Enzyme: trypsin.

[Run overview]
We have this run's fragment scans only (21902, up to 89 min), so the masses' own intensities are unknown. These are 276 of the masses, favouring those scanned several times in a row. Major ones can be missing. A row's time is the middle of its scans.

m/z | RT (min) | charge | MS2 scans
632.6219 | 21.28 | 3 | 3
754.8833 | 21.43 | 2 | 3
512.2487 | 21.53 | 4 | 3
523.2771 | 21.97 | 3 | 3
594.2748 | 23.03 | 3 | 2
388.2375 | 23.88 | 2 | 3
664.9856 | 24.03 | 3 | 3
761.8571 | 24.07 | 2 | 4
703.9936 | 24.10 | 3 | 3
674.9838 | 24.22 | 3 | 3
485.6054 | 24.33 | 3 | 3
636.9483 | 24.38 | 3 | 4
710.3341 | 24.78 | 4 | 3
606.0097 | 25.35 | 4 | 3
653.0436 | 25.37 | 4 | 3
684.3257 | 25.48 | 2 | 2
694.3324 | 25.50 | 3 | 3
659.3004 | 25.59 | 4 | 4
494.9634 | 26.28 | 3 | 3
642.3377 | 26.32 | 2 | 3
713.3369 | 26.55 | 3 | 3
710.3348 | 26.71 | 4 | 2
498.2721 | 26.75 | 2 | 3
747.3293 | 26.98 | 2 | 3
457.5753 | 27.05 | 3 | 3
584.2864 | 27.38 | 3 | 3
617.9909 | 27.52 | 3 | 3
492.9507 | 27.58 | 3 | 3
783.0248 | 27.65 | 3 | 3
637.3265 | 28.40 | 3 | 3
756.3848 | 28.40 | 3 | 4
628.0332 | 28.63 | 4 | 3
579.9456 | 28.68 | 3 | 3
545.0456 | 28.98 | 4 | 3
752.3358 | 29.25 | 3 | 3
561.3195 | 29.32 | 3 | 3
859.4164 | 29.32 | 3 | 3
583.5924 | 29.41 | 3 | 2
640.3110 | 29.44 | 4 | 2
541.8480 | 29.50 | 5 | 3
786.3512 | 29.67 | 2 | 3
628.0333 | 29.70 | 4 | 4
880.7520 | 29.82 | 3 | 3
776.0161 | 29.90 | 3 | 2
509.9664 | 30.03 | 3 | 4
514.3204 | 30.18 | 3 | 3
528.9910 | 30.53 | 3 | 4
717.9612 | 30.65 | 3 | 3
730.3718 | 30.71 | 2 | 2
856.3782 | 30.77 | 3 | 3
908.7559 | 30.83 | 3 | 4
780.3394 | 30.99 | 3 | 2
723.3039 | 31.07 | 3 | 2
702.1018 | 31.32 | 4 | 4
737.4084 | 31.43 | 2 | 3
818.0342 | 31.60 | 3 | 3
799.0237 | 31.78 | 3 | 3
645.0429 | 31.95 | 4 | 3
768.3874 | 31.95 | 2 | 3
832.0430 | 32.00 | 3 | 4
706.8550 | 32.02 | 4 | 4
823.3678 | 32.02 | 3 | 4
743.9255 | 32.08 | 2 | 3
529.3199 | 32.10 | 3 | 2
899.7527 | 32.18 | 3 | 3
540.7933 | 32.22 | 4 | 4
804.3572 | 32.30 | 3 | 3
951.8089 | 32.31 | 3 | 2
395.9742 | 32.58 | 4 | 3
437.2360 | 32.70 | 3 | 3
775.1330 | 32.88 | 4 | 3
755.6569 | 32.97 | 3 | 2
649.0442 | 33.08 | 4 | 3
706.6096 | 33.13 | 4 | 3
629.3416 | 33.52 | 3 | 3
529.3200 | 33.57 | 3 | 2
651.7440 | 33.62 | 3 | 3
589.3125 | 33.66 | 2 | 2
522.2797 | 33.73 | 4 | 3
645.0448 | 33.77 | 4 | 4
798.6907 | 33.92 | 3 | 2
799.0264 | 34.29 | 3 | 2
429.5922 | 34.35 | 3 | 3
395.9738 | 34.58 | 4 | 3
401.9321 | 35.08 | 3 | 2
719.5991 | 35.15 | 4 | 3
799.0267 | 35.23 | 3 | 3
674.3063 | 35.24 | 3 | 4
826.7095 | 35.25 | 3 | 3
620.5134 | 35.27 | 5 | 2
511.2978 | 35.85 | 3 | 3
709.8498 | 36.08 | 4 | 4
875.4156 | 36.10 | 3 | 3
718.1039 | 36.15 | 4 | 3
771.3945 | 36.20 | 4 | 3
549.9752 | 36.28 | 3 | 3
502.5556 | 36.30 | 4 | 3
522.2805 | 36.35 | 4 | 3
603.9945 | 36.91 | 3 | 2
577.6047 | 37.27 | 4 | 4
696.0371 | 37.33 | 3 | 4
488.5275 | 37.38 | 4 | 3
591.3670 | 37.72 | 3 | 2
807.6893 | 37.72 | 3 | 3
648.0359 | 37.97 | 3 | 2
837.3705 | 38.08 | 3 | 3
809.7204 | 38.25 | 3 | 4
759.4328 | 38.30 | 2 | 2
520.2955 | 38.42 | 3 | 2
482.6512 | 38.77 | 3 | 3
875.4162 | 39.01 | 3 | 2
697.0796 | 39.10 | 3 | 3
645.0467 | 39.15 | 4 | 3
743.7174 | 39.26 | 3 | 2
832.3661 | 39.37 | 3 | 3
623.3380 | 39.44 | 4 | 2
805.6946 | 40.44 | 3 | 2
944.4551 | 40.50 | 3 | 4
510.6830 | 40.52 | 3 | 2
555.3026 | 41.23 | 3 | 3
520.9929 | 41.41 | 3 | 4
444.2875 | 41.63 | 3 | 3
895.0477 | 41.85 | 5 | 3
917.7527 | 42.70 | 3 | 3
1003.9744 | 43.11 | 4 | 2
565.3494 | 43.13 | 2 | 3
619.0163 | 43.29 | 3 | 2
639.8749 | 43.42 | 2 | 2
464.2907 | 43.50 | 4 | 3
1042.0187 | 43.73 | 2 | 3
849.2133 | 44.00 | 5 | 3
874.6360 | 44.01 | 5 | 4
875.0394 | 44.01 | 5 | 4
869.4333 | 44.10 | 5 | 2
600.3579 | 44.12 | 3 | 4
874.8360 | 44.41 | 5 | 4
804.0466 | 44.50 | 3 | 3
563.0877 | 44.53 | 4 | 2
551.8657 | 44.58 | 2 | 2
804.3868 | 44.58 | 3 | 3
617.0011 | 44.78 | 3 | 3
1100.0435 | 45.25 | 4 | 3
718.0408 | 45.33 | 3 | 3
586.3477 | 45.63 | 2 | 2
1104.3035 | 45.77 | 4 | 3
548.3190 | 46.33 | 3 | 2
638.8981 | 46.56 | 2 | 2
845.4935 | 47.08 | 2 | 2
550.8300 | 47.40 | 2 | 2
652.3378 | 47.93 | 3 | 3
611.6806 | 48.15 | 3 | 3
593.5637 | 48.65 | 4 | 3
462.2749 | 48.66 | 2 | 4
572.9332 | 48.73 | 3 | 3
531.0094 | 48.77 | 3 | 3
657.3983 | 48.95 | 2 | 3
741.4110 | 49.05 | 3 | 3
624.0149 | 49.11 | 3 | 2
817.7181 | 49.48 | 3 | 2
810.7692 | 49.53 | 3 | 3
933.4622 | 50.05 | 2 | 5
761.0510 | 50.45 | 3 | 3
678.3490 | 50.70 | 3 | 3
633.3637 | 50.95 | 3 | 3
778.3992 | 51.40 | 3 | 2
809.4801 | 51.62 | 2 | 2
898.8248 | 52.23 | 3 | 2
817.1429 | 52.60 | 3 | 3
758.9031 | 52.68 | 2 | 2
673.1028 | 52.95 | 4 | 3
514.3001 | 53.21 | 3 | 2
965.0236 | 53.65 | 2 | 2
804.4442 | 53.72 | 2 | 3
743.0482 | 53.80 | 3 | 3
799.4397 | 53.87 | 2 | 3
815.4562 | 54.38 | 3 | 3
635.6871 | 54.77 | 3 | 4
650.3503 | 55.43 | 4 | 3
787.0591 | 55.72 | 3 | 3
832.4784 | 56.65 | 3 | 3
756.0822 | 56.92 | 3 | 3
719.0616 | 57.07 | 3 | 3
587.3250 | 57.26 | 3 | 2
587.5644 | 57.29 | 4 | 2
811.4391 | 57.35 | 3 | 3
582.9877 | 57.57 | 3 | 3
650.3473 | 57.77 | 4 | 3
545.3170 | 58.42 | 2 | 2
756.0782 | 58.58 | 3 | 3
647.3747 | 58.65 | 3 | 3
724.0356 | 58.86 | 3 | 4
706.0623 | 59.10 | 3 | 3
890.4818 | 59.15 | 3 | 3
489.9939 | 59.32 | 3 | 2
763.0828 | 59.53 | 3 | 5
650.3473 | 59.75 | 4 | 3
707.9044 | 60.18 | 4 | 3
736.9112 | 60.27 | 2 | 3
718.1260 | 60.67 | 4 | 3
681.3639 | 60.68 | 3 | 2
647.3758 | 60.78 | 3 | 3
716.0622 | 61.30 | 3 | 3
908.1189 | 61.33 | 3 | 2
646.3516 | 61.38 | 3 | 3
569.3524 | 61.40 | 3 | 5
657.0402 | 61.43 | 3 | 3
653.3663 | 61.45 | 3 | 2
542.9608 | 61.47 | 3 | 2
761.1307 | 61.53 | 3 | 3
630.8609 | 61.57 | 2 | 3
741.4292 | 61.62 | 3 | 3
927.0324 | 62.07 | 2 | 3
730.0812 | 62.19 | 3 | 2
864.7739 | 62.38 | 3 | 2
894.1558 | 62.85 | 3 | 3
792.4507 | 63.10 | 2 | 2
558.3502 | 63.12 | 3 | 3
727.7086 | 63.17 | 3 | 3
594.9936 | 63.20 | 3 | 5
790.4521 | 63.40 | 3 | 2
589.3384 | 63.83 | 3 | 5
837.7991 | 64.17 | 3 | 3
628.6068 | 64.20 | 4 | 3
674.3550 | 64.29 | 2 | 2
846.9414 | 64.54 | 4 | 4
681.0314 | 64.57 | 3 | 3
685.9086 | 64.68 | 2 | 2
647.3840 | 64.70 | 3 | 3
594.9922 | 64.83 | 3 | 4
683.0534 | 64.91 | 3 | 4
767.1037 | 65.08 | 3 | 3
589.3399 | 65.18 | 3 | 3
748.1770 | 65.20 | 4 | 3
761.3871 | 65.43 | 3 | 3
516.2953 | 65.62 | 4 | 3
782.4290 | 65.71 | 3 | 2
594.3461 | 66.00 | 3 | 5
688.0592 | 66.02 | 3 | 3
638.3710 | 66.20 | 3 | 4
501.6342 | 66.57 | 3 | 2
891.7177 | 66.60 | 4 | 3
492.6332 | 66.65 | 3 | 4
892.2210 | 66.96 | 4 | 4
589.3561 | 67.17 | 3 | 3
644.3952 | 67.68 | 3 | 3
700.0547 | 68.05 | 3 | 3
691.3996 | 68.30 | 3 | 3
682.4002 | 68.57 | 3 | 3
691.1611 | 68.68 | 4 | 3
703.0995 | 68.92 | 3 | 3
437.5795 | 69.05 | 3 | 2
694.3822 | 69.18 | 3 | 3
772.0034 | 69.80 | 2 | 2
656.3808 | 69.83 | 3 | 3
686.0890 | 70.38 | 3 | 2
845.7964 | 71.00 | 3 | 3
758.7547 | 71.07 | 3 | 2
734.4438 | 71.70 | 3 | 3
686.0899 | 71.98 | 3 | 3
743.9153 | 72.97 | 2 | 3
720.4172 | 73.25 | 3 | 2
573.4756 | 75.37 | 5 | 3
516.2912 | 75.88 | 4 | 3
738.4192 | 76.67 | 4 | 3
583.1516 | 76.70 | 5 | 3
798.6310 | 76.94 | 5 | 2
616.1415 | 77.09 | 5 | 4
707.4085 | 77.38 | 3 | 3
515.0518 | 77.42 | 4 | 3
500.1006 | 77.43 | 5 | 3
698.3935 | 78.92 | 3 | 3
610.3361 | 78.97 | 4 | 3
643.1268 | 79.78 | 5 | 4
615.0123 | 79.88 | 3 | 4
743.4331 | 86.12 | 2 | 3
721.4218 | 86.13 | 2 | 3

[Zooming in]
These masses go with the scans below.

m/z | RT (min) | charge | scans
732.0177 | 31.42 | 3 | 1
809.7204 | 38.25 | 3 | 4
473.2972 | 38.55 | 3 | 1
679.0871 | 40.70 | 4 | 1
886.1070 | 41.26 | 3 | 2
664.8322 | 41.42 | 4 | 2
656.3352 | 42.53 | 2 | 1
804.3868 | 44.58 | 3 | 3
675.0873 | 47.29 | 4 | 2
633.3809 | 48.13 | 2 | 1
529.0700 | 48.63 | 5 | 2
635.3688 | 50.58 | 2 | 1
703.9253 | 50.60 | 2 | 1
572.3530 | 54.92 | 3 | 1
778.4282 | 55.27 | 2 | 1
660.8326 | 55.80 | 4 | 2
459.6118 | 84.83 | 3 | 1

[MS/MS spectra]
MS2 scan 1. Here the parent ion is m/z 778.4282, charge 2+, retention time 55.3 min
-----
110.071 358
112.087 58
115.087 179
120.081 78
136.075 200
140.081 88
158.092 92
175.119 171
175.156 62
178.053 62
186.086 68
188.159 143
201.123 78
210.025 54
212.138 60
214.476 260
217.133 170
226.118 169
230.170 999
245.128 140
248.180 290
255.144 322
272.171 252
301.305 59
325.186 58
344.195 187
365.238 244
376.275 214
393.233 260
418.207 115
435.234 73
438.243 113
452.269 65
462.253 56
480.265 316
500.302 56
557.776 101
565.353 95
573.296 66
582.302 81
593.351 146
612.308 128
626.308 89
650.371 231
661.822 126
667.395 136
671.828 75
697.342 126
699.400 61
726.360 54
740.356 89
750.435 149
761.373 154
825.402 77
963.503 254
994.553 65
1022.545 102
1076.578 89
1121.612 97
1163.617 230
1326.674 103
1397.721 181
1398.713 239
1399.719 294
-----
Fragment assignments: 175.119 -> y1 +R, 272.171 -> y2 +P, 435.234 -> y3 +Y, 963.503 -> y8, 1076.578 -> y9 +I, 1163.617 -> y10 +S, 393.233 -> b1 +[TMT6plex]-Y, 480.265 -> b2 +S, 593.351 -> b3 +I, 650.371 -> b4 +G, 1022.545 -> b7 +QPF, 1121.612 -> b8 +V, 158.092 -> y1-NH3, 255.144 -> y2-NH3, 418.207 -> y3-NH3, 462.253 -> b2-H2O, 365.238 -> a1, 452.269 -> a2, 565.353 -> a3, 994.553 -> a7, 344.195 -> int. PFV, 112.087 -> imm. R-NH3, 120.081 -> imm. F, 136.075 -> imm. Y, 230.170 -> intact tag
Proposed peptides:
#1 [TMT6plex]-YSIGQPFVYPR (secure)

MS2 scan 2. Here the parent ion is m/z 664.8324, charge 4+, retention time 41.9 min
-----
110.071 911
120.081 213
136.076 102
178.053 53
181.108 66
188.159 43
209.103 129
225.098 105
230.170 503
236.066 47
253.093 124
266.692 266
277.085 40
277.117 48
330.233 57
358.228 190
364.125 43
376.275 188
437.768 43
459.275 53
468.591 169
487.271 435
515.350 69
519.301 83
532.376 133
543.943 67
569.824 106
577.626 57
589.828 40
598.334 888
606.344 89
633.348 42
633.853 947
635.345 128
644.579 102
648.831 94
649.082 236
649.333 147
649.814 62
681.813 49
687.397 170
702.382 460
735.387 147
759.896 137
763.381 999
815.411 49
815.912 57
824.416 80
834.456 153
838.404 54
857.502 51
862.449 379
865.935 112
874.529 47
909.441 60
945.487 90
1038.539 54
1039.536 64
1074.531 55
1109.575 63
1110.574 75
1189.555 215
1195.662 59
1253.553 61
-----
Fragment assignments: 376.275 -> y1 +K[TMT6plex], 532.376 -> y2 +R, 266.692 -> y2²⁺, 874.529 -> y6, 437.768 -> y6²⁺, 519.301 -> y7²⁺ +Y, 569.824 -> y8²⁺ +T, 1195.662 -> y9 +G, 598.334 -> y9²⁺, 633.853 -> y10²⁺ +A, 702.382 -> y11²⁺ +H, 468.591 -> y11³⁺, 759.896 -> y12²⁺ +D, 824.416 -> y13²⁺ +E, 358.228 -> b1 +[TMT6plex]-Q, 487.271 -> b2 +E, 763.381 -> b4 +FE, 862.449 -> b5 +V, 1253.553 -> b8 +M[Oxidation]ED, 515.350 -> y2-NH3, 687.397 -> y4-NH3, 857.502 -> y6-NH3, 815.411 -> y13-H2O²⁺, 945.487 -> b6-CH4SO, 1074.531 -> b7-CH4SO, 1189.555 -> b8-CH4SO, 330.233 -> a1, 459.275 -> a2, 606.344 -> a3, 735.387 -> a4, 834.456 -> a5, 648.831 -> p-CH4SO⁴⁺, 181.108 -> int. HA-CO, 209.103 -> int. HA, 225.098 -> int. DH-CO, 253.093 -> int. DH, 277.085 -> int. M[Oxidation]E, 277.117 -> int. EF, 110.071 -> imm. H, 120.081 -> imm. F, 136.076 -> imm. Y, 230.170 -> intact tag, 649.082 -> p-CH4SO⁴⁺ 13C, 649.333 -> p-CH4SO⁴⁺ 13C2, 815.912 -> y13-H2O²⁺ 13C
Proposed peptides:
#1 [TMT6plex]-QEFEVM[Oxidation]EDHAGTYGLGDRK[TMT6plex] (secure)

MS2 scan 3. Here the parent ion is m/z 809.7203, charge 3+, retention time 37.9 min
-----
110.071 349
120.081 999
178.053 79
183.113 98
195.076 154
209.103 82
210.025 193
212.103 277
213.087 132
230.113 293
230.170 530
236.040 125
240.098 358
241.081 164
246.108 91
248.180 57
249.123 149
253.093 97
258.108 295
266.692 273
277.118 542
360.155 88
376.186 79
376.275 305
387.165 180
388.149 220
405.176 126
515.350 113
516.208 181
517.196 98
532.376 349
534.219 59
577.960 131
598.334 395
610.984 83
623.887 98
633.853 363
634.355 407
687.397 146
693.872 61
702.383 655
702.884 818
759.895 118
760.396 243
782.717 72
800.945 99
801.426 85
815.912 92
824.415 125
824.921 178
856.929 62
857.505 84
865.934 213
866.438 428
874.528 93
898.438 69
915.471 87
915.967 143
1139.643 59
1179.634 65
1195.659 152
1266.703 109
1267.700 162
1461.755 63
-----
Relative to scan 2, the neutral mass is about 229.16 Da lighter. Recurring here: scan 2's y2²⁺, y6, y9, y9²⁺, y10²⁺, y11²⁺, y12²⁺ and y13²⁺. Shifted by that mass: scan 2's b2 to 258.108, b4 to 534.219.
Fragment assignments: 376.275 -> y1 +K[TMT6plex], 532.376 -> y2 +R, 266.692 -> y2²⁺, 874.528 -> y6, 1195.659 -> y9 +GTY, 598.334 -> y9²⁺, 1266.703 -> y10 +A, 633.853 -> y10²⁺, 702.383 -> y11²⁺ +H, 759.895 -> y12²⁺ +D, 824.415 -> y13²⁺ +E, 258.108 -> b2 +QE, 405.176 -> b3 +F, 534.219 -> b4 +E, 515.350 -> y2-NH3, 687.397 -> y4-NH3, 857.505 -> y6-NH3, 693.872 -> y11-NH3²⁺, 240.098 -> b2-H2O, 241.081 -> b2-NH3, 387.165 -> b3-H2O, 388.149 -> b3-NH3, 516.208 -> b4-H2O, 517.196 -> b4-NH3, 230.113 -> a2, 209.103 -> int. HA, 249.123 -> int. EF-CO, 253.093 -> int. DH, 277.118 -> int. EF, 376.186 -> int. FEV, 110.071 -> imm. H, 120.081 -> imm. F, 230.170 -> intact tag, 634.355 -> y10²⁺ 13C, 702.884 -> y11²⁺ 13C, 824.921 -> y13²⁺ 13C, 1267.700 -> y10 13C
Proposed peptides:
#1 QEFEVM[Oxidation]EDHAGTYGLGDRK[TMT6plex] (secure)

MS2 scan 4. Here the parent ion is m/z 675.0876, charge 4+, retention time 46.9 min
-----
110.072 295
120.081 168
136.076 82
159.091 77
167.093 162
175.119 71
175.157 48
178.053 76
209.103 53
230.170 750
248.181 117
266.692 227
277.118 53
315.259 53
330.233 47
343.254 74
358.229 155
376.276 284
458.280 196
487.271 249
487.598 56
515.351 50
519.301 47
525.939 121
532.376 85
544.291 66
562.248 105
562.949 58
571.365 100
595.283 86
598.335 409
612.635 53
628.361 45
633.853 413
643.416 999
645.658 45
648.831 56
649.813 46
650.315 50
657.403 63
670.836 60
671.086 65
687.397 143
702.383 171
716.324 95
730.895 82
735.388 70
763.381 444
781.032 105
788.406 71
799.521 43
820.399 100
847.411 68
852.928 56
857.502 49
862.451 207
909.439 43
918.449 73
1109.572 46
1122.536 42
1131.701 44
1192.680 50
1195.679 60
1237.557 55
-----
Fragment assignments: no assignments
Proposed peptides: not identified

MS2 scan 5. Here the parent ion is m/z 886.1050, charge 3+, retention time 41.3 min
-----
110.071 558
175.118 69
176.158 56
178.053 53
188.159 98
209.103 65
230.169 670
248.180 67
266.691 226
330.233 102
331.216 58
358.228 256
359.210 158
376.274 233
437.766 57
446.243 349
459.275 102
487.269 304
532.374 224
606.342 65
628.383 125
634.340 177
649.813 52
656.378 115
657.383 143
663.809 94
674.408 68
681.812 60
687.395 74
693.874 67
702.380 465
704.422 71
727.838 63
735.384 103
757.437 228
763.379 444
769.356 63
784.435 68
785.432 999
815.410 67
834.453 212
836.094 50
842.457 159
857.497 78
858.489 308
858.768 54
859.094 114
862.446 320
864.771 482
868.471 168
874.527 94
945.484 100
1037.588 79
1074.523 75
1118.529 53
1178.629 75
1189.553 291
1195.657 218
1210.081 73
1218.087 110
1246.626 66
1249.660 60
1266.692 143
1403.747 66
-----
Same neutral mass as scan 2, at another charge. The peaks in common include scan 2's b5, y1, y2, y2²⁺, y6, y6²⁺, y9 and y11²⁺.
Fragment assignments: 376.274 -> y1 +K[TMT6plex], 532.374 -> y2 +R, 266.691 -> y2²⁺, 704.422 -> y4 +GD, 874.527 -> y6 +GL, 437.766 -> y6²⁺, 1037.588 -> y7 +Y, 1195.657 -> y9 +GT, 1266.692 -> y10 +A, 1403.747 -> y11 +H, 702.380 -> y11²⁺, 358.228 -> b1 +[TMT6plex]-Q, 487.269 -> b2 +E, 634.340 -> b3 +F, 763.379 -> b4 +E, 862.446 -> b5 +V, 687.395 -> y4-NH3, 857.497 -> y6-NH3, 1178.629 -> y9-NH3, 1249.660 -> y10-NH3, 815.410 -> y13-H2O²⁺, 945.484 -> b6-CH4SO, 1074.523 -> b7-CH4SO, 1189.553 -> b8-CH4SO, 330.233 -> a1, 459.275 -> a2, 606.342 -> a3, 735.384 -> a4, 834.453 -> a5, 864.771 -> p-CH4SO³⁺, 209.103 -> int. HA, 110.071 -> imm. H, 230.169 -> intact tag
Proposed peptides:
#1 [TMT6plex]-QEFEVM[Oxidation]EDHAGTYGLGDRK[TMT6plex] (secure)

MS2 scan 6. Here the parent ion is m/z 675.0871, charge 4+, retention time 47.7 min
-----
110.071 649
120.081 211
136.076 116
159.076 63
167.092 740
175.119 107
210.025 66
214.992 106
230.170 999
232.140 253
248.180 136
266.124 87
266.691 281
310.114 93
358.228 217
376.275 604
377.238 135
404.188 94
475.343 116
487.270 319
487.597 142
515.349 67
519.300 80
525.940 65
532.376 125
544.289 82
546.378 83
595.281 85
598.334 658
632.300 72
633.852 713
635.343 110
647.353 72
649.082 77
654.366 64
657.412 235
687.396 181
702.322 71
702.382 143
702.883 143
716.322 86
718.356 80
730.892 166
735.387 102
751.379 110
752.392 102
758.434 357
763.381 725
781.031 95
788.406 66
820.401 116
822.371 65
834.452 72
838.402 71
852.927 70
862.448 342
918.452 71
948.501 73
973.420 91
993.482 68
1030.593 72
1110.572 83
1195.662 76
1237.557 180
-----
Compared with scan 2, this peptide measures about 41.02 Da heavier. Recurring here: that scan's b5, y1, y2, y2²⁺, y7²⁺, y9, y9²⁺ and y10²⁺.
Fragment assignments: 376.275 -> y1 +K[TMT6plex], 532.376 -> y2 +R, 266.691 -> y2²⁺, 519.300 -> y7²⁺, 1195.662 -> y9 +GT, 598.334 -> y9²⁺, 633.852 -> y10²⁺ +A, 730.892 -> y11²⁺ +H[Carbamidomethyl], 487.597 -> y11³⁺, 788.406 -> y12²⁺ +D, 525.940 -> y12³⁺, 852.927 -> y13²⁺ +E, 918.452 -> y14²⁺ +M, 358.228 -> b1 +[TMT6plex]-Q, 487.270 -> b2 +E, 763.381 -> b4 +FE, 862.448 -> b5 +V, 993.482 -> b6 +M, 1237.557 -> b8 +ED, 716.322 -> b9²⁺ +H[Carbamidomethyl], 515.349 -> y2-NH3, 687.396 -> y4-NH3, 735.387 -> a4, 834.452 -> a5, 159.076 -> int. GT, 266.124 -> int. H[Carbamidomethyl]A, 310.114 -> int. DH[Carbamidomethyl], 110.071 -> imm. H, 120.081 -> imm. F, 136.076 -> imm. Y, 230.170 -> intact tag
Proposed peptides:
#1 [TMT6plex]-QEFEVMEDH[Carbamidomethyl]AGTYGLGDRK[TMT6plex] (favoured)

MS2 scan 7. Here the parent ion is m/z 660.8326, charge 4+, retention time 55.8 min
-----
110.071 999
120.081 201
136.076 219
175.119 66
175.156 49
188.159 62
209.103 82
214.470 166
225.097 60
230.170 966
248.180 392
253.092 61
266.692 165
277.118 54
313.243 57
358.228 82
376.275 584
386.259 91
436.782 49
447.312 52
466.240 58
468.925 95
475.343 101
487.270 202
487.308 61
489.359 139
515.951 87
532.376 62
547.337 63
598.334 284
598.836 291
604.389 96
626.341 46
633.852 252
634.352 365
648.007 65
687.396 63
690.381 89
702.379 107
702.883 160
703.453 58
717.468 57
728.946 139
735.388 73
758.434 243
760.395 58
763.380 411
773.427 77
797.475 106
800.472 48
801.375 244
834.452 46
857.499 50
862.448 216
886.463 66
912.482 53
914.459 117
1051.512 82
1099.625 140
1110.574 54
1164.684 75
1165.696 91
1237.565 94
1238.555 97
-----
Relative to scan 5, the neutral mass is about 15.99 Da lighter. Shared peaks include that scan's b1, b2, b4, b5, y1, y2, y2²⁺ and y11²⁺.
Fragment assignments: 376.275 -> y1 +K[TMT6plex], 532.376 -> y2 +R, 266.692 -> y2²⁺, 598.334 -> y9²⁺, 633.852 -> y10²⁺ +A, 702.379 -> y11²⁺ +H, 358.228 -> b1 +[TMT6plex]-Q, 487.270 -> b2 +E, 763.380 -> b4 +FE, 862.448 -> b5 +V, 1237.565 -> b8 +MED, 687.396 -> y4-NH3, 857.499 -> y6-NH3, 735.388 -> a4, 834.452 -> a5, 209.103 -> int. HA, 225.097 -> int. DH-CO, 253.092 -> int. DH, 277.118 -> int. EF, 110.071 -> imm. H, 120.081 -> imm. F, 136.076 -> imm. Y, 230.170 -> intact tag, 598.836 -> y9²⁺ 13C, 634.352 -> y10²⁺ 13C, 702.883 -> y11²⁺ 13C
Proposed peptides:
#1 [TMT6plex]-QEFEVMEDHAGTYGLGDRK[TMT6plex] (secure)

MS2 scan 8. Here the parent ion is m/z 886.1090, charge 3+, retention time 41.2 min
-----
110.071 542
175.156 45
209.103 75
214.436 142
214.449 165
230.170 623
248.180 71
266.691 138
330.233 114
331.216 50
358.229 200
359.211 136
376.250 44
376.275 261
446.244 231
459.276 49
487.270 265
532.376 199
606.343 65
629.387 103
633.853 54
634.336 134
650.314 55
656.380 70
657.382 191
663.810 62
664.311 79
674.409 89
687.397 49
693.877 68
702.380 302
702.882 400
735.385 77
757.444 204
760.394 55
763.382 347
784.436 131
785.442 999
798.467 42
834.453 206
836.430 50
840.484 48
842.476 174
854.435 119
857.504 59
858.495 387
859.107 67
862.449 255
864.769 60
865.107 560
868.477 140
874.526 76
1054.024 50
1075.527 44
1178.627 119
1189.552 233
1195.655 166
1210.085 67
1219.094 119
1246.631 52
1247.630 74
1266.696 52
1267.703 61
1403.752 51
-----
Same neutral mass as scan 2, at another charge. The peaks in common include scan 2's b5, y1, y2, y2²⁺, y6, y9, y10²⁺ and y11²⁺.
Fragment assignments: 376.275 -> y1 +K[TMT6plex], 532.376 -> y2 +R, 266.691 -> y2²⁺, 874.526 -> y6, 1195.655 -> y9 +GTY, 1266.696 -> y10 +A, 633.853 -> y10²⁺, 1403.752 -> y11 +H, 702.380 -> y11²⁺, 358.229 -> b1 +[TMT6plex]-Q, 487.270 -> b2 +E, 634.336 -> b3 +F, 763.382 -> b4 +E, 862.449 -> b5 +V, 629.387 -> y3-H2O, 687.397 -> y4-NH3, 857.504 -> y6-NH3, 1178.627 -> y9-NH3, 693.877 -> y11-NH3²⁺, 1189.552 -> b8-CH4SO, 330.233 -> a1, 459.276 -> a2, 606.343 -> a3, 735.385 -> a4, 834.453 -> a5, 864.769 -> p-CH4SO³⁺, 110.071 -> imm. H, 230.170 -> intact tag, 702.882 -> y11²⁺ 13C, 1267.703 -> y10 13C
Proposed peptides:
#1 [TMT6plex]-QEFEVM[Oxidation]EDHAGTYGLGDRK[TMT6plex] (secure)

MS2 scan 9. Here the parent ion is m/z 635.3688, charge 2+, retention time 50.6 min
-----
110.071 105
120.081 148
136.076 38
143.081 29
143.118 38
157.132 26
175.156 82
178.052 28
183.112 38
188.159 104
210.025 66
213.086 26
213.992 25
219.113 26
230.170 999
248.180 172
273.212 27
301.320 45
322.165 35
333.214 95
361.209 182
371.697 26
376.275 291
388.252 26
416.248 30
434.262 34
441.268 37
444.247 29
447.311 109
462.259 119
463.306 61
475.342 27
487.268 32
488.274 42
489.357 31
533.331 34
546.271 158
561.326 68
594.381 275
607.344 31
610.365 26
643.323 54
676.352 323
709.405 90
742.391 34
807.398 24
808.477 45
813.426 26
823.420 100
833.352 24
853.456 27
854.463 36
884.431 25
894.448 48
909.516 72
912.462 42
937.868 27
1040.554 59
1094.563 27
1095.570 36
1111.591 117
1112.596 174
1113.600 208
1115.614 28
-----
Fragment assignments: 376.275 -> y1 +K[TMT6plex], 447.311 -> y2 +A, 594.381 -> y3 +F, 709.405 -> y4 +D, 808.477 -> y5 +V, 909.516 -> y6 +T, 361.209 -> b1 +[TMT6plex]-M, 462.259 -> b2 +T, 561.326 -> b3 +V, 676.352 -> b4 +D, 823.420 -> b5 +F, 894.448 -> b6 +A, 444.247 -> b2-H2O, 333.214 -> a1, 434.262 -> a2, 533.331 -> a3, 120.081 -> imm. F, 230.170 -> intact tag
Proposed peptides:
#1 [TMT6plex]-MTVDFAK[TMT6plex] (secure)

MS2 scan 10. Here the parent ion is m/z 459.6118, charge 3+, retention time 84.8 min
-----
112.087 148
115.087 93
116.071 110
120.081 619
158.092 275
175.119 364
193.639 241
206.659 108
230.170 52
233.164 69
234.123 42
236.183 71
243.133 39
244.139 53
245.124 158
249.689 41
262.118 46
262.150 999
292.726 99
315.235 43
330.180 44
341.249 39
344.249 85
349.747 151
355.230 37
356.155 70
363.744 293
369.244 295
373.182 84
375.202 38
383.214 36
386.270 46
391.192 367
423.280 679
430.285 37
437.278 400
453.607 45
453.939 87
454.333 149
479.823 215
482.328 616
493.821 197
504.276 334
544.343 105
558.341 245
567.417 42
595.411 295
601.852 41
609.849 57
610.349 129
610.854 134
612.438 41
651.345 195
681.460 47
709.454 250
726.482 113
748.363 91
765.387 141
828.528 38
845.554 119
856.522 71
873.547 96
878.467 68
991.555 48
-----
Fragment assignments: 175.119 -> y1 +R, 262.150 -> y2 +S, 391.192 -> y3 +E, 504.276 -> y4 +L, 651.345 -> y5 +F, 765.387 -> y6 +N, 878.467 -> y7 +L, 991.555 -> y8 +L, 386.270 -> b1 +[TMT6plex]-R, 193.639 -> b1²⁺, 612.438 -> b3 +LL, 726.482 -> b4 +N, 363.744 -> b4²⁺, 873.547 -> b5 +F, 437.278 -> b5²⁺, 493.821 -> b6²⁺ +L, 558.341 -> b7²⁺ +E, 601.852 -> b8²⁺ +S, 158.092 -> y1-NH3, 244.139 -> y2-H2O, 245.124 -> y2-NH3, 373.182 -> y3-H2O, 748.363 -> y6-NH3, 482.328 -> b2-NH3, 595.411 -> b3-NH3, 709.454 -> b4-NH3, 355.230 -> b4-NH3²⁺, 856.522 -> b5-NH3, 845.554 -> a5, 453.607 -> p-H2O³⁺, 453.939 -> p-NH3³⁺, 234.123 -> int. NF-CO, 243.133 -> int. LE, 262.118 -> int. NF, 375.202 -> int. LNF, 112.087 -> imm. R-NH3, 120.081 -> imm. F, 230.170 -> intact tag
Proposed peptides:
#1 [TMT6plex]-RLLNFLESR (secure)

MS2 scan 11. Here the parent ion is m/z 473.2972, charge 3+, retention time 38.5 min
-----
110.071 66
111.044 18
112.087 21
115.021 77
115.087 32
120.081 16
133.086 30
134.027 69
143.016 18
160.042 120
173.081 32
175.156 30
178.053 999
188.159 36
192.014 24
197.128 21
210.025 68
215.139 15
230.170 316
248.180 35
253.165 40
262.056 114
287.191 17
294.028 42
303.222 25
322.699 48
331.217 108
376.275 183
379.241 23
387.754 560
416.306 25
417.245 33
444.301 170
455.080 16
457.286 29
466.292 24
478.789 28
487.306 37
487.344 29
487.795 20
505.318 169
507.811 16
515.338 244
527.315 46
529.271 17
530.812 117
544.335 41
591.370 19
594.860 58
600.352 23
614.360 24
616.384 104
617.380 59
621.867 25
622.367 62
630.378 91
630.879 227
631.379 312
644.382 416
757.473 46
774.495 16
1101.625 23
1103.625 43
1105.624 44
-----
Fragment assignments: 376.275 -> y1 +K[TMT6plex], 505.318 -> y2 +E, 253.165 -> y2²⁺, 774.495 -> y4 +IR, 387.754 -> y4²⁺, 487.795 -> y6²⁺ +AE, 544.335 -> y7²⁺ +L, 331.217 -> b1 +[TMT6plex]-T, 444.301 -> b2 +L, 515.338 -> b3 +A, 644.382 -> b4 +E, 457.286 -> b6²⁺ +IR, 487.306 -> y2-H2O, 322.699 -> y3-NH3²⁺, 379.241 -> y4-NH3²⁺, 478.789 -> y6-H2O²⁺, 303.222 -> a1, 416.306 -> a2, 487.344 -> a3, 616.384 -> a4, 112.087 -> imm. R-NH3, 230.170 -> intact tag
Proposed peptides:
#1 [TMT6plex]-TLAEIREK[TMT6plex] (secure)

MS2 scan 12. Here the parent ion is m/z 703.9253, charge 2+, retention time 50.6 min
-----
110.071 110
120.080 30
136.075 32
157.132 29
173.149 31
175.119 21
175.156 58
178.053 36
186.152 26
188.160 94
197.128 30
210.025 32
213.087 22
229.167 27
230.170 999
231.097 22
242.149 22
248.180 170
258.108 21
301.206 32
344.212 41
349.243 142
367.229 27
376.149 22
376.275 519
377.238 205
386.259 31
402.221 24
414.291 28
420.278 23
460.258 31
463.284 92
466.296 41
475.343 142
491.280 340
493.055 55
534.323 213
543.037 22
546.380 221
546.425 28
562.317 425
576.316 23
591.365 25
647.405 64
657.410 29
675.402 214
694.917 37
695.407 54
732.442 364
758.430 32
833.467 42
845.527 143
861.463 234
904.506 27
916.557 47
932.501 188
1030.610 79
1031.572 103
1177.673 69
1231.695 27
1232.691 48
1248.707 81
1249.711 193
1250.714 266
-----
Fragment assignments: 376.275 -> y1 +K[TMT6plex], 475.343 -> y2 +V, 546.380 -> y3 +A, 732.442 -> y5 +GE, 845.527 -> y6 +I, 916.557 -> y7 +A, 1030.610 -> y8 +N, 377.238 -> b1 +[TMT6plex]-F, 491.280 -> b2 +N, 562.317 -> b3 +A, 675.402 -> b4 +I, 861.463 -> b6 +GE, 932.501 -> b7 +A, 1031.572 -> b8 +V, 657.410 -> y4-H2O, 349.243 -> a1, 463.284 -> a2, 534.323 -> a3, 647.405 -> a4, 833.467 -> a6, 904.506 -> a7, 694.917 -> p-H2O²⁺, 695.407 -> p-NH3²⁺, 242.149 -> int. AIG, 258.108 -> int. GEA, 120.080 -> imm. F, 230.170 -> intact tag
Proposed peptides:
#1 [TMT6plex]-FNAIGEAVK[TMT6plex] (secure)

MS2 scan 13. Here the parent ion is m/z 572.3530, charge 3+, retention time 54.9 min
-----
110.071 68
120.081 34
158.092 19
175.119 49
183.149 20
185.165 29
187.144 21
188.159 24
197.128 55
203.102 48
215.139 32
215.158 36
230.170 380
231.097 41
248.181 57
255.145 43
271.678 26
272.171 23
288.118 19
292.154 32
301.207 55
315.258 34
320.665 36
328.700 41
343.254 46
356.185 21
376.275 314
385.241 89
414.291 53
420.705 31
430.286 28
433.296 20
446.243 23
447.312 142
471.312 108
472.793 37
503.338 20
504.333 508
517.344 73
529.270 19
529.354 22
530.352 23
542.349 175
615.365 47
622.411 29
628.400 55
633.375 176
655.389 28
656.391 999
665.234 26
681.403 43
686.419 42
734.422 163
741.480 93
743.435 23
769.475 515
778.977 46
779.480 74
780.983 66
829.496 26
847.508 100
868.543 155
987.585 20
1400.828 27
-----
Fragment assignments: 376.275 -> y1 +K[TMT6plex], 447.312 -> y2 +A, 504.333 -> y3 +G, 633.375 -> y4 +E, 734.422 -> y5 +T, 847.508 -> y6 +L, 301.207 -> b1 +[TMT6plex]-A, 414.291 -> b2 +L, 471.312 -> b3 +G, 542.349 -> b4 +A, 656.391 -> b5 +N, 769.475 -> b6 +L, 868.543 -> b7 +V, 430.286 -> y2-NH3, 615.365 -> y4-H2O, 829.496 -> y6-H2O, 628.400 -> a5, 741.480 -> a6, 187.144 -> int. LT-CO, 197.128 -> int. LT-H2O, 203.102 -> int. TE-CO, 215.139 -> int. LT, 231.097 -> int. TE, 288.118 -> int. TEG, 230.170 -> intact tag
Proposed peptides:
#1 [TMT6plex]-ALGANLVLTEGAK[TMT6plex] (secure)

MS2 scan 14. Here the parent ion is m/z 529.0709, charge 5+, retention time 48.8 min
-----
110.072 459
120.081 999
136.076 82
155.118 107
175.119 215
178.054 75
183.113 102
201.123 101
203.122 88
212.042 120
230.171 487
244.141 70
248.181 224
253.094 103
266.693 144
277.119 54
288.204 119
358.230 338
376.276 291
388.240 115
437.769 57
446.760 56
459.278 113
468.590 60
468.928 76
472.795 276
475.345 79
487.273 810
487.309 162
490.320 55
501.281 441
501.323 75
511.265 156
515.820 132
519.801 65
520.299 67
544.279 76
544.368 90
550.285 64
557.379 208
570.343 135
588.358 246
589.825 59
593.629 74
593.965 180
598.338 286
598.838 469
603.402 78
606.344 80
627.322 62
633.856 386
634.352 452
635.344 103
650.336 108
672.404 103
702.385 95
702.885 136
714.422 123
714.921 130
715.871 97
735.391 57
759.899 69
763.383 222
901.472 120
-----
Fragment assignments: 376.276 -> y1 +K[TMT6plex], 266.693 -> y2²⁺ +R, 437.769 -> y6²⁺, 598.338 -> y9²⁺ +GTY, 633.856 -> y10²⁺ +A, 702.385 -> y11²⁺ +H, 468.590 -> y11³⁺, 759.899 -> y12²⁺ +D, 593.629 -> y14³⁺ +ME, 358.230 -> b1 +[TMT6plex]-Q, 487.273 -> b2 +E, 763.383 -> b4 +FE, 589.825 -> y9-NH3²⁺, 459.278 -> a2, 606.344 -> a3, 735.391 -> a4, 253.094 -> int. DH, 277.119 -> int. EF, 110.072 -> imm. H, 120.081 -> imm. F, 136.076 -> imm. Y, 230.171 -> intact tag, 468.928 -> y11³⁺ 13C, 593.965 -> y14³⁺ 13C, 598.838 -> y9²⁺ 13C, 634.352 -> y10²⁺ 13C, 702.885 -> y11²⁺ 13C
Proposed peptides:
#1 [TMT6plex]-QEFEVMEDHAGTYGLGDRK[TMT6plex] via the M+1 peak (secure)

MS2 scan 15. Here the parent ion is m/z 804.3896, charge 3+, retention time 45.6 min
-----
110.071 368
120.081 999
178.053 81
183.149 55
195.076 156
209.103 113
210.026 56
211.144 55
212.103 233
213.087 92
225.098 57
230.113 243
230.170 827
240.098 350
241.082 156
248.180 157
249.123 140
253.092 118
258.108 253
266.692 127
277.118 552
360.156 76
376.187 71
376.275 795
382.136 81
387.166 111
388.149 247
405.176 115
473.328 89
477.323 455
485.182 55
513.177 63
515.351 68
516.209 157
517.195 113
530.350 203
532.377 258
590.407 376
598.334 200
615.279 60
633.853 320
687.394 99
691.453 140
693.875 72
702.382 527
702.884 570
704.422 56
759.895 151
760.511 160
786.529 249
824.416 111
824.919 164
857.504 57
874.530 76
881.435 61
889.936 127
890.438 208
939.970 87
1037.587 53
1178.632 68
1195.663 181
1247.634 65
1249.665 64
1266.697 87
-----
Compared with scan 7, the neutral mass is about 229.15 Da lighter. The peaks in common include scan 7's y1, y2, y2²⁺, y9²⁺, y10²⁺ and y11²⁺. Moved by the same mass: scan 7's b2 to 258.108.
Fragment assignments: 376.275 -> y1 +K[TMT6plex], 532.377 -> y2 +R, 266.692 -> y2²⁺, 704.422 -> y4 +GD, 874.530 -> y6 +GL, 1037.587 -> y7 +Y, 1195.663 -> y9 +GT, 598.334 -> y9²⁺, 1266.697 -> y10 +A, 633.853 -> y10²⁺, 702.382 -> y11²⁺ +H, 759.895 -> y12²⁺ +D, 824.416 -> y13²⁺ +E, 889.936 -> y14²⁺ +M, 258.108 -> b2 +QE, 405.176 -> b3 +F, 515.351 -> y2-NH3, 687.394 -> y4-NH3, 857.504 -> y6-NH3, 1178.632 -> y9-NH3, 1249.665 -> y10-NH3, 693.875 -> y11-NH3²⁺, 240.098 -> b2-H2O, 241.082 -> b2-NH3, 387.166 -> b3-H2O, 388.149 -> b3-NH3, 516.209 -> b4-H2O, 517.195 -> b4-NH3, 615.279 -> b5-H2O, 230.113 -> a2, 209.103 -> int. HA, 225.098 -> int. DH-CO, 249.123 -> int. EF-CO, 253.092 -> int. DH, 277.118 -> int. EF, 360.156 -> int. EVM, 376.187 -> int. FEV, 382.136 -> int. EDH, 513.177 -> int. MEDH, 110.071 -> imm. H, 120.081 -> imm. F, 230.170 -> intact tag, 702.884 -> y11²⁺ 13C, 824.919 -> y13²⁺ 13C, 890.438 -> y14²⁺ 13C
Proposed peptides:
#1 QEFEVMEDHAGTYGLGDRK[TMT6plex] (secure)

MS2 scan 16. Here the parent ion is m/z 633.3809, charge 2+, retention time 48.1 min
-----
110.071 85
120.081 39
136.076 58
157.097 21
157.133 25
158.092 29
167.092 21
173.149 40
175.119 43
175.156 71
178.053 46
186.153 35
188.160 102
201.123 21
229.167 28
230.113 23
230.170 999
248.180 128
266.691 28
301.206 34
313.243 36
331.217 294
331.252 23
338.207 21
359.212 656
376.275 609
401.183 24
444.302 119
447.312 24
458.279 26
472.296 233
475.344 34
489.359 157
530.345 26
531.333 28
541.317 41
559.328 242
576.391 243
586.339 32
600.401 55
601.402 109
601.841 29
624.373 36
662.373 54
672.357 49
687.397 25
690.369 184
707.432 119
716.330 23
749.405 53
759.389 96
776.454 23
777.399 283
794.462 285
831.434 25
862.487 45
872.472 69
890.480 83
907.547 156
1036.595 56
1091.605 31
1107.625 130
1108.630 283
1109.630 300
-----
Fragment assignments: 376.275 -> y1 +K[TMT6plex], 489.359 -> y2 +I, 576.391 -> y3 +S, 707.432 -> y4 +M, 794.462 -> y5 +S, 907.547 -> y6 +I, 359.212 -> b1 +[TMT6plex]-E, 472.296 -> b2 +I, 559.328 -> b3 +S, 690.369 -> b4 +M, 777.399 -> b5 +S, 890.480 -> b6 +I, 776.454 -> y5-H2O, 541.317 -> b3-H2O, 672.357 -> b4-H2O, 759.389 -> b5-H2O, 872.472 -> b6-H2O, 331.217 -> a1, 444.302 -> a2, 531.333 -> a3, 662.373 -> a4, 749.405 -> a5, 862.487 -> a6, 624.373 -> p-H2O²⁺, 201.123 -> int. IS, 230.170 -> intact tag
Proposed peptides:
#1 [TMT6plex]-EISMSIK[TMT6plex] (secure)

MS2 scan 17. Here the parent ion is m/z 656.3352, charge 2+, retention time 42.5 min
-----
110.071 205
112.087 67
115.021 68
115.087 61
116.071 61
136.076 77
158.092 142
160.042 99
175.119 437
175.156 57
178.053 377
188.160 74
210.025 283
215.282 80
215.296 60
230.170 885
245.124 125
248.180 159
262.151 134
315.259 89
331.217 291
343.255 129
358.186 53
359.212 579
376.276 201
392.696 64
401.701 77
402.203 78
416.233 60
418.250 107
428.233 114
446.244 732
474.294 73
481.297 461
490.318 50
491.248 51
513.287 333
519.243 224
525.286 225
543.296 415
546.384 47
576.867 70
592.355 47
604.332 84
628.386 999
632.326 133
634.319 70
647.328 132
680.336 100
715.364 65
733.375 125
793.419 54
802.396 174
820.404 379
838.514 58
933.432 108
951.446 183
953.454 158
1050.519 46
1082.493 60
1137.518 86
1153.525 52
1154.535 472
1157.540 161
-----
Fragment assignments: 175.119 -> y1 +R, 262.151 -> y2 +S, 680.336 -> y6, 793.419 -> y7 +I, 953.454 -> y8 +C[Carbamidomethyl], 359.212 -> b1 +[TMT6plex]-E, 519.243 -> b2 +C[Carbamidomethyl], 632.326 -> b3 +I, 733.375 -> b4 +T, 820.404 -> b5 +S, 951.446 -> b6 +M, 1050.519 -> b7 +V, 158.092 -> y1-NH3, 245.124 -> y2-NH3, 715.364 -> b4-H2O, 802.396 -> b5-H2O, 933.432 -> b6-H2O, 331.217 -> a1, 491.248 -> a2, 604.332 -> a3, 647.328 -> p-H2O²⁺, 112.087 -> imm. R-NH3, 230.170 -> intact tag
Proposed peptides:
#1 [TMT6plex]-EC[Carbamidomethyl]ITSMVSR (secure)

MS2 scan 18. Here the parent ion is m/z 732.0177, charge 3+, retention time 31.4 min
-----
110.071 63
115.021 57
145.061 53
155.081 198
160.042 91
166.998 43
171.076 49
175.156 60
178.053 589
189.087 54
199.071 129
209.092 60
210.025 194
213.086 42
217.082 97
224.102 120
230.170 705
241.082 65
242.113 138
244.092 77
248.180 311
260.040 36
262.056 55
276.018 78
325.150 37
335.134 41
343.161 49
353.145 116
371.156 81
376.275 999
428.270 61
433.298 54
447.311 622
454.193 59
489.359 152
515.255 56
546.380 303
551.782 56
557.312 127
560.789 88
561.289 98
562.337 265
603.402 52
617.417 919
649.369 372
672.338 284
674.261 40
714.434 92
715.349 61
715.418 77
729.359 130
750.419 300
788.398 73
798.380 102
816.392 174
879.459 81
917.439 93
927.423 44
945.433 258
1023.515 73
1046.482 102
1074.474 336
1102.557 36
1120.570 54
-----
Fragment assignments: 376.275 -> y1 +K[TMT6plex], 447.311 -> y2 +A, 562.337 -> y3 +D, 649.369 -> y4 +S, 750.419 -> y5 +T, 879.459 -> y6 +E, 1023.515 -> y8 +GS, 1120.570 -> y9 +P, 560.789 -> y9²⁺, 428.270 -> b2 +[TMT6plex]-PT, 557.312 -> b3 +E, 672.338 -> b4 +D, 729.359 -> b5 +G, 816.392 -> b6 +S, 945.433 -> b7 +E, 1074.474 -> b8 +E, 1102.557 -> y9-H2O, 551.782 -> y9-H2O²⁺, 798.380 -> b6-H2O, 927.423 -> b7-H2O, 788.398 -> a6, 917.439 -> a7, 1046.482 -> a8, 145.061 -> int. GS, 155.081 -> int. PG, 171.076 -> int. TS-H2O, 189.087 -> int. TS, 199.071 -> int. SE-H2O, 217.082 -> int. SE, 224.102 -> int. PGS-H2O, 242.113 -> int. PGS, 371.156 -> int. EPGS, 230.170 -> intact tag, 561.289 -> y9²⁺ 13C
Proposed peptides:
#1 [TMT6plex]-PTEDGSEEPGSETSDAK[TMT6plex] (secure)

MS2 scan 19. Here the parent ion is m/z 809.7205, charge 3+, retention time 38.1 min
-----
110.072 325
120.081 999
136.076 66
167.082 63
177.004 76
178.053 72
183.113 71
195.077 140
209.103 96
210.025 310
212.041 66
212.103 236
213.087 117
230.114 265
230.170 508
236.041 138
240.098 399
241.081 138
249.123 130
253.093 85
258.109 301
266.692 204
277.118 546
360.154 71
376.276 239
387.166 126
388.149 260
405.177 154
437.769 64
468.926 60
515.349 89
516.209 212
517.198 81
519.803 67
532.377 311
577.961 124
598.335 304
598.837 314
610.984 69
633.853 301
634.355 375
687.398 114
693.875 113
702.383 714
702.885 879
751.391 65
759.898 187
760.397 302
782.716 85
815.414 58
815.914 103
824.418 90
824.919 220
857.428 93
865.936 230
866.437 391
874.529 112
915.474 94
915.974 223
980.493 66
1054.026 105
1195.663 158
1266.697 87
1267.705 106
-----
Same precursor as scan 3 and at about the same time. The peaks in common include that scan's y6, y9, y9²⁺, y10, y10²⁺, y11²⁺, y12²⁺ and y13²⁺.
Fragment assignments: 376.276 -> y1 +K[TMT6plex], 532.377 -> y2 +R, 266.692 -> y2²⁺, 874.529 -> y6, 437.769 -> y6²⁺, 1195.663 -> y9 +GTY, 598.335 -> y9²⁺, 1266.697 -> y10 +A, 633.853 -> y10²⁺, 702.383 -> y11²⁺ +H, 759.898 -> y12²⁺ +D, 824.418 -> y13²⁺ +E, 258.109 -> b2 +QE, 405.177 -> b3 +F, 515.349 -> y2-NH3, 687.398 -> y4-NH3, 693.875 -> y11-NH3²⁺, 751.391 -> y12-NH3²⁺, 815.414 -> y13-H2O²⁺, 240.098 -> b2-H2O, 241.081 -> b2-NH3, 387.166 -> b3-H2O, 388.149 -> b3-NH3, 516.209 -> b4-H2O, 517.198 -> b4-NH3, 230.114 -> a2, 209.103 -> int. HA, 249.123 -> int. EF-CO, 253.093 -> int. DH, 277.118 -> int. EF, 110.072 -> imm. H, 120.081 -> imm. F, 136.076 -> imm. Y, 230.170 -> intact tag, 598.837 -> y9²⁺ 13C, 634.355 -> y10²⁺ 13C, 702.885 -> y11²⁺ 13C, 760.397 -> y12²⁺ 13C, 815.914 -> y13-H2O²⁺ 13C, 1267.705 -> y10 13C
Proposed peptides:
#1 QEFEVM[Oxidation]EDHAGTYGLGDRK[TMT6plex] (secure)

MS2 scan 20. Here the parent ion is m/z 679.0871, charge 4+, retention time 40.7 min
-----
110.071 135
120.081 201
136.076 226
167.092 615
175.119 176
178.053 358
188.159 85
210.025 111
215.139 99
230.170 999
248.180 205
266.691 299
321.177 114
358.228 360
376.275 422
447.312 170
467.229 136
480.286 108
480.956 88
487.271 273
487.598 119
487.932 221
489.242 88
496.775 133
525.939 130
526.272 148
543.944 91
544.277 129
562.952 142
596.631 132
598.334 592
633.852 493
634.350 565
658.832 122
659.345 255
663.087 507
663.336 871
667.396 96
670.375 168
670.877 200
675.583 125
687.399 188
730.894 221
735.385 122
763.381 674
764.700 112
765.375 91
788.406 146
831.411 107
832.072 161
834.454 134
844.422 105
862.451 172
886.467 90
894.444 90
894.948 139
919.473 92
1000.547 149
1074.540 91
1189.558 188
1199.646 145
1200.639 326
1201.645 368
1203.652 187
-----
Against scan 8, the neutral mass is about 57.01 Da heavier. The peaks in common include scan 8's b1, b2, b4, b5, y1, y2²⁺ and y10²⁺. Shifted by that mass, divided by the ion's charge: scan 8's y11²⁺ to 730.894.
Fragment assignments: 376.275 -> y1 +K[TMT6plex], 266.691 -> y2²⁺ +R, 598.334 -> y9²⁺, 633.852 -> y10²⁺ +A, 730.894 -> y11²⁺ +H[Carbamidomethyl], 487.598 -> y11³⁺, 788.406 -> y12²⁺ +D, 525.939 -> y12³⁺, 358.228 -> b1 +[TMT6plex]-Q, 487.271 -> b2 +E, 763.381 -> b4 +FE, 862.451 -> b5 +V, 687.399 -> y4-NH3, 844.422 -> y13-NH3²⁺, 1189.558 -> b8-CH4SO, 735.385 -> a4, 834.454 -> a5, 663.087 -> p-CH4SO⁴⁺, 110.071 -> imm. H, 120.081 -> imm. F, 136.076 -> imm. Y, 230.170 -> intact tag, 526.272 -> y12³⁺ 13C, 634.350 -> y10²⁺ 13C, 663.336 -> p-CH4SO⁴⁺ 13C
Proposed peptides:
#1 [TMT6plex]-QEFEVM[Oxidation]EDH[Carbamidomethyl]AGTYGLGDRK[TMT6plex] (favoured)

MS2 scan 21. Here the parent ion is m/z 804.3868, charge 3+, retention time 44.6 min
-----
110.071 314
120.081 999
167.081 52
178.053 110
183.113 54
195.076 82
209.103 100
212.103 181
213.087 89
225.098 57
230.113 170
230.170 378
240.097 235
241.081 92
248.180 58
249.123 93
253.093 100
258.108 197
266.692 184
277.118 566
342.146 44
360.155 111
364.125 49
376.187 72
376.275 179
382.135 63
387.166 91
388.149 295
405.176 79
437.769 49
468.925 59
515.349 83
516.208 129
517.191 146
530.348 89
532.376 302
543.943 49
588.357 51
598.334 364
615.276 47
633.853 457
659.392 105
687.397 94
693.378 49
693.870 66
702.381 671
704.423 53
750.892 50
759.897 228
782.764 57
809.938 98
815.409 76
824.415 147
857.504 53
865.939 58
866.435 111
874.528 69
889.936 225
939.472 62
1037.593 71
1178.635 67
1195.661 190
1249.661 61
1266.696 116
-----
The same precursor as scan 15. Shared peaks include scan 15's y9, y9²⁺, y10, y10²⁺, y11²⁺, y12²⁺, y13²⁺ and y14²⁺.
Fragment assignments: 376.275 -> y1 +K[TMT6plex], 532.376 -> y2 +R, 266.692 -> y2²⁺, 704.423 -> y4 +GD, 874.528 -> y6 +GL, 437.769 -> y6²⁺, 1037.593 -> y7 +Y, 1195.661 -> y9 +GT, 598.334 -> y9²⁺, 1266.696 -> y10 +A, 633.853 -> y10²⁺, 702.381 -> y11²⁺ +H, 759.897 -> y12²⁺ +D, 824.415 -> y13²⁺ +E, 889.936 -> y14²⁺ +M, 939.472 -> y15²⁺ +V, 258.108 -> b2 +QE, 405.176 -> b3 +F, 515.349 -> y2-NH3, 687.397 -> y4-NH3, 857.504 -> y6-NH3, 1178.635 -> y9-NH3, 1249.661 -> y10-NH3, 693.378 -> y11-H2O²⁺, 693.870 -> y11-NH3²⁺, 750.892 -> y12-H2O²⁺, 815.409 -> y13-H2O²⁺, 240.097 -> b2-H2O, 241.081 -> b2-NH3, 387.166 -> b3-H2O, 388.149 -> b3-NH3, 516.208 -> b4-H2O, 517.191 -> b4-NH3, 615.276 -> b5-H2O, 230.113 -> a2, 209.103 -> int. HA, 225.098 -> int. DH-CO, 249.123 -> int. EF-CO, 253.093 -> int. DH, 277.118 -> int. EF, 364.125 -> int. EDH-H2O, 376.187 -> int. FEV, 382.135 -> int. EDH, 110.071 -> imm. H, 120.081 -> imm. F, 230.170 -> intact tag
Proposed peptides:
#1 QEFEVMEDHAGTYGLGDRK[TMT6plex] (secure)

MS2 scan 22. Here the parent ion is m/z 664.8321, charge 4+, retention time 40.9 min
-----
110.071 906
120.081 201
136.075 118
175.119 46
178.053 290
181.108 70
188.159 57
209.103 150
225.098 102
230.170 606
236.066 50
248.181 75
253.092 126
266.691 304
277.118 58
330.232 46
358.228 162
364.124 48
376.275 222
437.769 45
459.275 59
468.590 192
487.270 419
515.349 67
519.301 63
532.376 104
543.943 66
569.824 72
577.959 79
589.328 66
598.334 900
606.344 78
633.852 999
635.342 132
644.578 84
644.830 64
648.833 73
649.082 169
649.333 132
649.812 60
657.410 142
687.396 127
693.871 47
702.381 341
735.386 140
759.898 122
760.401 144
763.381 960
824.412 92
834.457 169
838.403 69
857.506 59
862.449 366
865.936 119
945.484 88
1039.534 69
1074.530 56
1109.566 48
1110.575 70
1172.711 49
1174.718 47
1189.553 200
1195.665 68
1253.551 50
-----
The same precursor as scan 2. The peaks in common include that scan's y8²⁺, y9, y9²⁺, y10²⁺, y11²⁺, y11³⁺, y12²⁺ and y13²⁺.
Fragment assignments: 376.275 -> y1 +K[TMT6plex], 532.376 -> y2 +R, 266.691 -> y2²⁺, 437.769 -> y6²⁺, 519.301 -> y7²⁺ +Y, 569.824 -> y8²⁺ +T, 1195.665 -> y9 +G, 598.334 -> y9²⁺, 633.852 -> y10²⁺ +A, 702.381 -> y11²⁺ +H, 468.590 -> y11³⁺, 759.898 -> y12²⁺ +D, 824.412 -> y13²⁺ +E, 358.228 -> b1 +[TMT6plex]-Q, 487.270 -> b2 +E, 763.381 -> b4 +FE, 862.449 -> b5 +V, 1253.551 -> b8 +M[Oxidation]ED, 515.349 -> y2-NH3, 687.396 -> y4-NH3, 857.506 -> y6-NH3, 589.328 -> y9-H2O²⁺, 693.871 -> y11-NH3²⁺, 945.484 -> b6-CH4SO, 1074.530 -> b7-CH4SO, 1189.553 -> b8-CH4SO, 330.232 -> a1, 459.275 -> a2, 606.344 -> a3, 735.386 -> a4, 834.457 -> a5, 648.833 -> p-CH4SO⁴⁺, 181.108 -> int. HA-CO, 209.103 -> int. HA, 225.098 -> int. DH-CO, 253.092 -> int. DH, 277.118 -> int. EF, 110.071 -> imm. H, 120.081 -> imm. F, 136.075 -> imm. Y, 230.170 -> intact tag, 649.082 -> p-CH4SO⁴⁺ 13C, 649.333 -> p-CH4SO⁴⁺ 13C2, 760.401 -> y12²⁺ 13C
Proposed peptides:
#1 [TMT6plex]-QEFEVM[Oxidation]EDHAGTYGLGDRK[TMT6plex] (secure)

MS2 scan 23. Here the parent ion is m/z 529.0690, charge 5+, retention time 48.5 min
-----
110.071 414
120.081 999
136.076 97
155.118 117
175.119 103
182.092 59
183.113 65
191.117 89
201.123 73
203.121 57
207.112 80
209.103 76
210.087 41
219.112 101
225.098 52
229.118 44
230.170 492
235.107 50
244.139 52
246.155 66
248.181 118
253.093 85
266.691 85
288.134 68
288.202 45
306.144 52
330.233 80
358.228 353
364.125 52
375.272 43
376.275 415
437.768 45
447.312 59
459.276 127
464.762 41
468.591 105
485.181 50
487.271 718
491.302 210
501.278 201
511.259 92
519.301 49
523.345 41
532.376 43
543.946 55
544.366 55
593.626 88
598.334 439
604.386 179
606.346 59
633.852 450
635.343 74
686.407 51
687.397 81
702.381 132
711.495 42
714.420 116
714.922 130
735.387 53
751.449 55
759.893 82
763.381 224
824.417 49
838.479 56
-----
Fragment assignments: 376.275 -> y1 +K[TMT6plex], 532.376 -> y2 +R, 266.691 -> y2²⁺, 437.768 -> y6²⁺, 519.301 -> y7²⁺ +Y, 598.334 -> y9²⁺ +GT, 633.852 -> y10²⁺ +A, 702.381 -> y11²⁺ +H, 468.591 -> y11³⁺, 759.893 -> y12²⁺ +D, 824.417 -> y13²⁺ +E, 593.626 -> y14³⁺ +M, 358.228 -> b1 +[TMT6plex]-Q, 487.271 -> b2 +E, 763.381 -> b4 +FE, 686.407 -> y4-H2O, 687.397 -> y4-NH3, 330.233 -> a1, 459.276 -> a2, 606.346 -> a3, 735.387 -> a4, 201.123 -> int. EV-CO, 209.103 -> int. HA, 225.098 -> int. DH-CO, 229.118 -> int. EV, 253.093 -> int. DH, 110.071 -> imm. H, 120.081 -> imm. F, 136.076 -> imm. Y, 230.170 -> intact tag
Proposed peptides:
#1 [TMT6plex]-QEFEVMEDHAGTYGLGDRK[TMT6plex] via the M+1 peak (secure)

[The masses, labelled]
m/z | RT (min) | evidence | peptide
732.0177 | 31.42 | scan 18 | [TMT6plex]-PTEDGSEEPGSETSDAK[TMT6plex]
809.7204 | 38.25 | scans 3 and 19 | QEFEVM[Oxidation]EDHAGTYGLGDRK[TMT6plex]
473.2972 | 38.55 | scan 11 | [TMT6plex]-TLAEIREK[TMT6plex]
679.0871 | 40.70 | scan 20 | [TMT6plex]-QEFEVM[Oxidation]EDH[Carbamidomethyl]AGTYGLGDRK[TMT6plex] (uncertain)
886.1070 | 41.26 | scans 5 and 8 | [TMT6plex]-QEFEVM[Oxidation]EDHAGTYGLGDRK[TMT6plex]
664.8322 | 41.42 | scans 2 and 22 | [TMT6plex]-QEFEVM[Oxidation]EDHAGTYGLGDRK[TMT6plex]
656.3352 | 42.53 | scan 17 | [TMT6plex]-EC[Carbamidomethyl]ITSMVSR
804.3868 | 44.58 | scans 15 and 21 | QEFEVMEDHAGTYGLGDRK[TMT6plex]
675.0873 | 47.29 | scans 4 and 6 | [TMT6plex]-QEFEVMEDH[Carbamidomethyl]AGTYGLGDRK[TMT6plex] (uncertain)
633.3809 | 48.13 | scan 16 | [TMT6plex]-EISMSIK[TMT6plex]
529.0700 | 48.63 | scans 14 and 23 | [TMT6plex]-QEFEVMEDHAGTYGLGDRK[TMT6plex] via the M+1 peak
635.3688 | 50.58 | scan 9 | [TMT6plex]-MTVDFAK[TMT6plex]
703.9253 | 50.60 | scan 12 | [TMT6plex]-FNAIGEAVK[TMT6plex]
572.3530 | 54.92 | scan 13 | [TMT6plex]-ALGANLVLTEGAK[TMT6plex]
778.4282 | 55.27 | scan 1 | [TMT6plex]-YSIGQPFVYPR
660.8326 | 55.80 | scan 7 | [TMT6plex]-QEFEVMEDHAGTYGLGDRK[TMT6plex]
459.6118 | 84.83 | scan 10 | [TMT6plex]-RLLNFLESR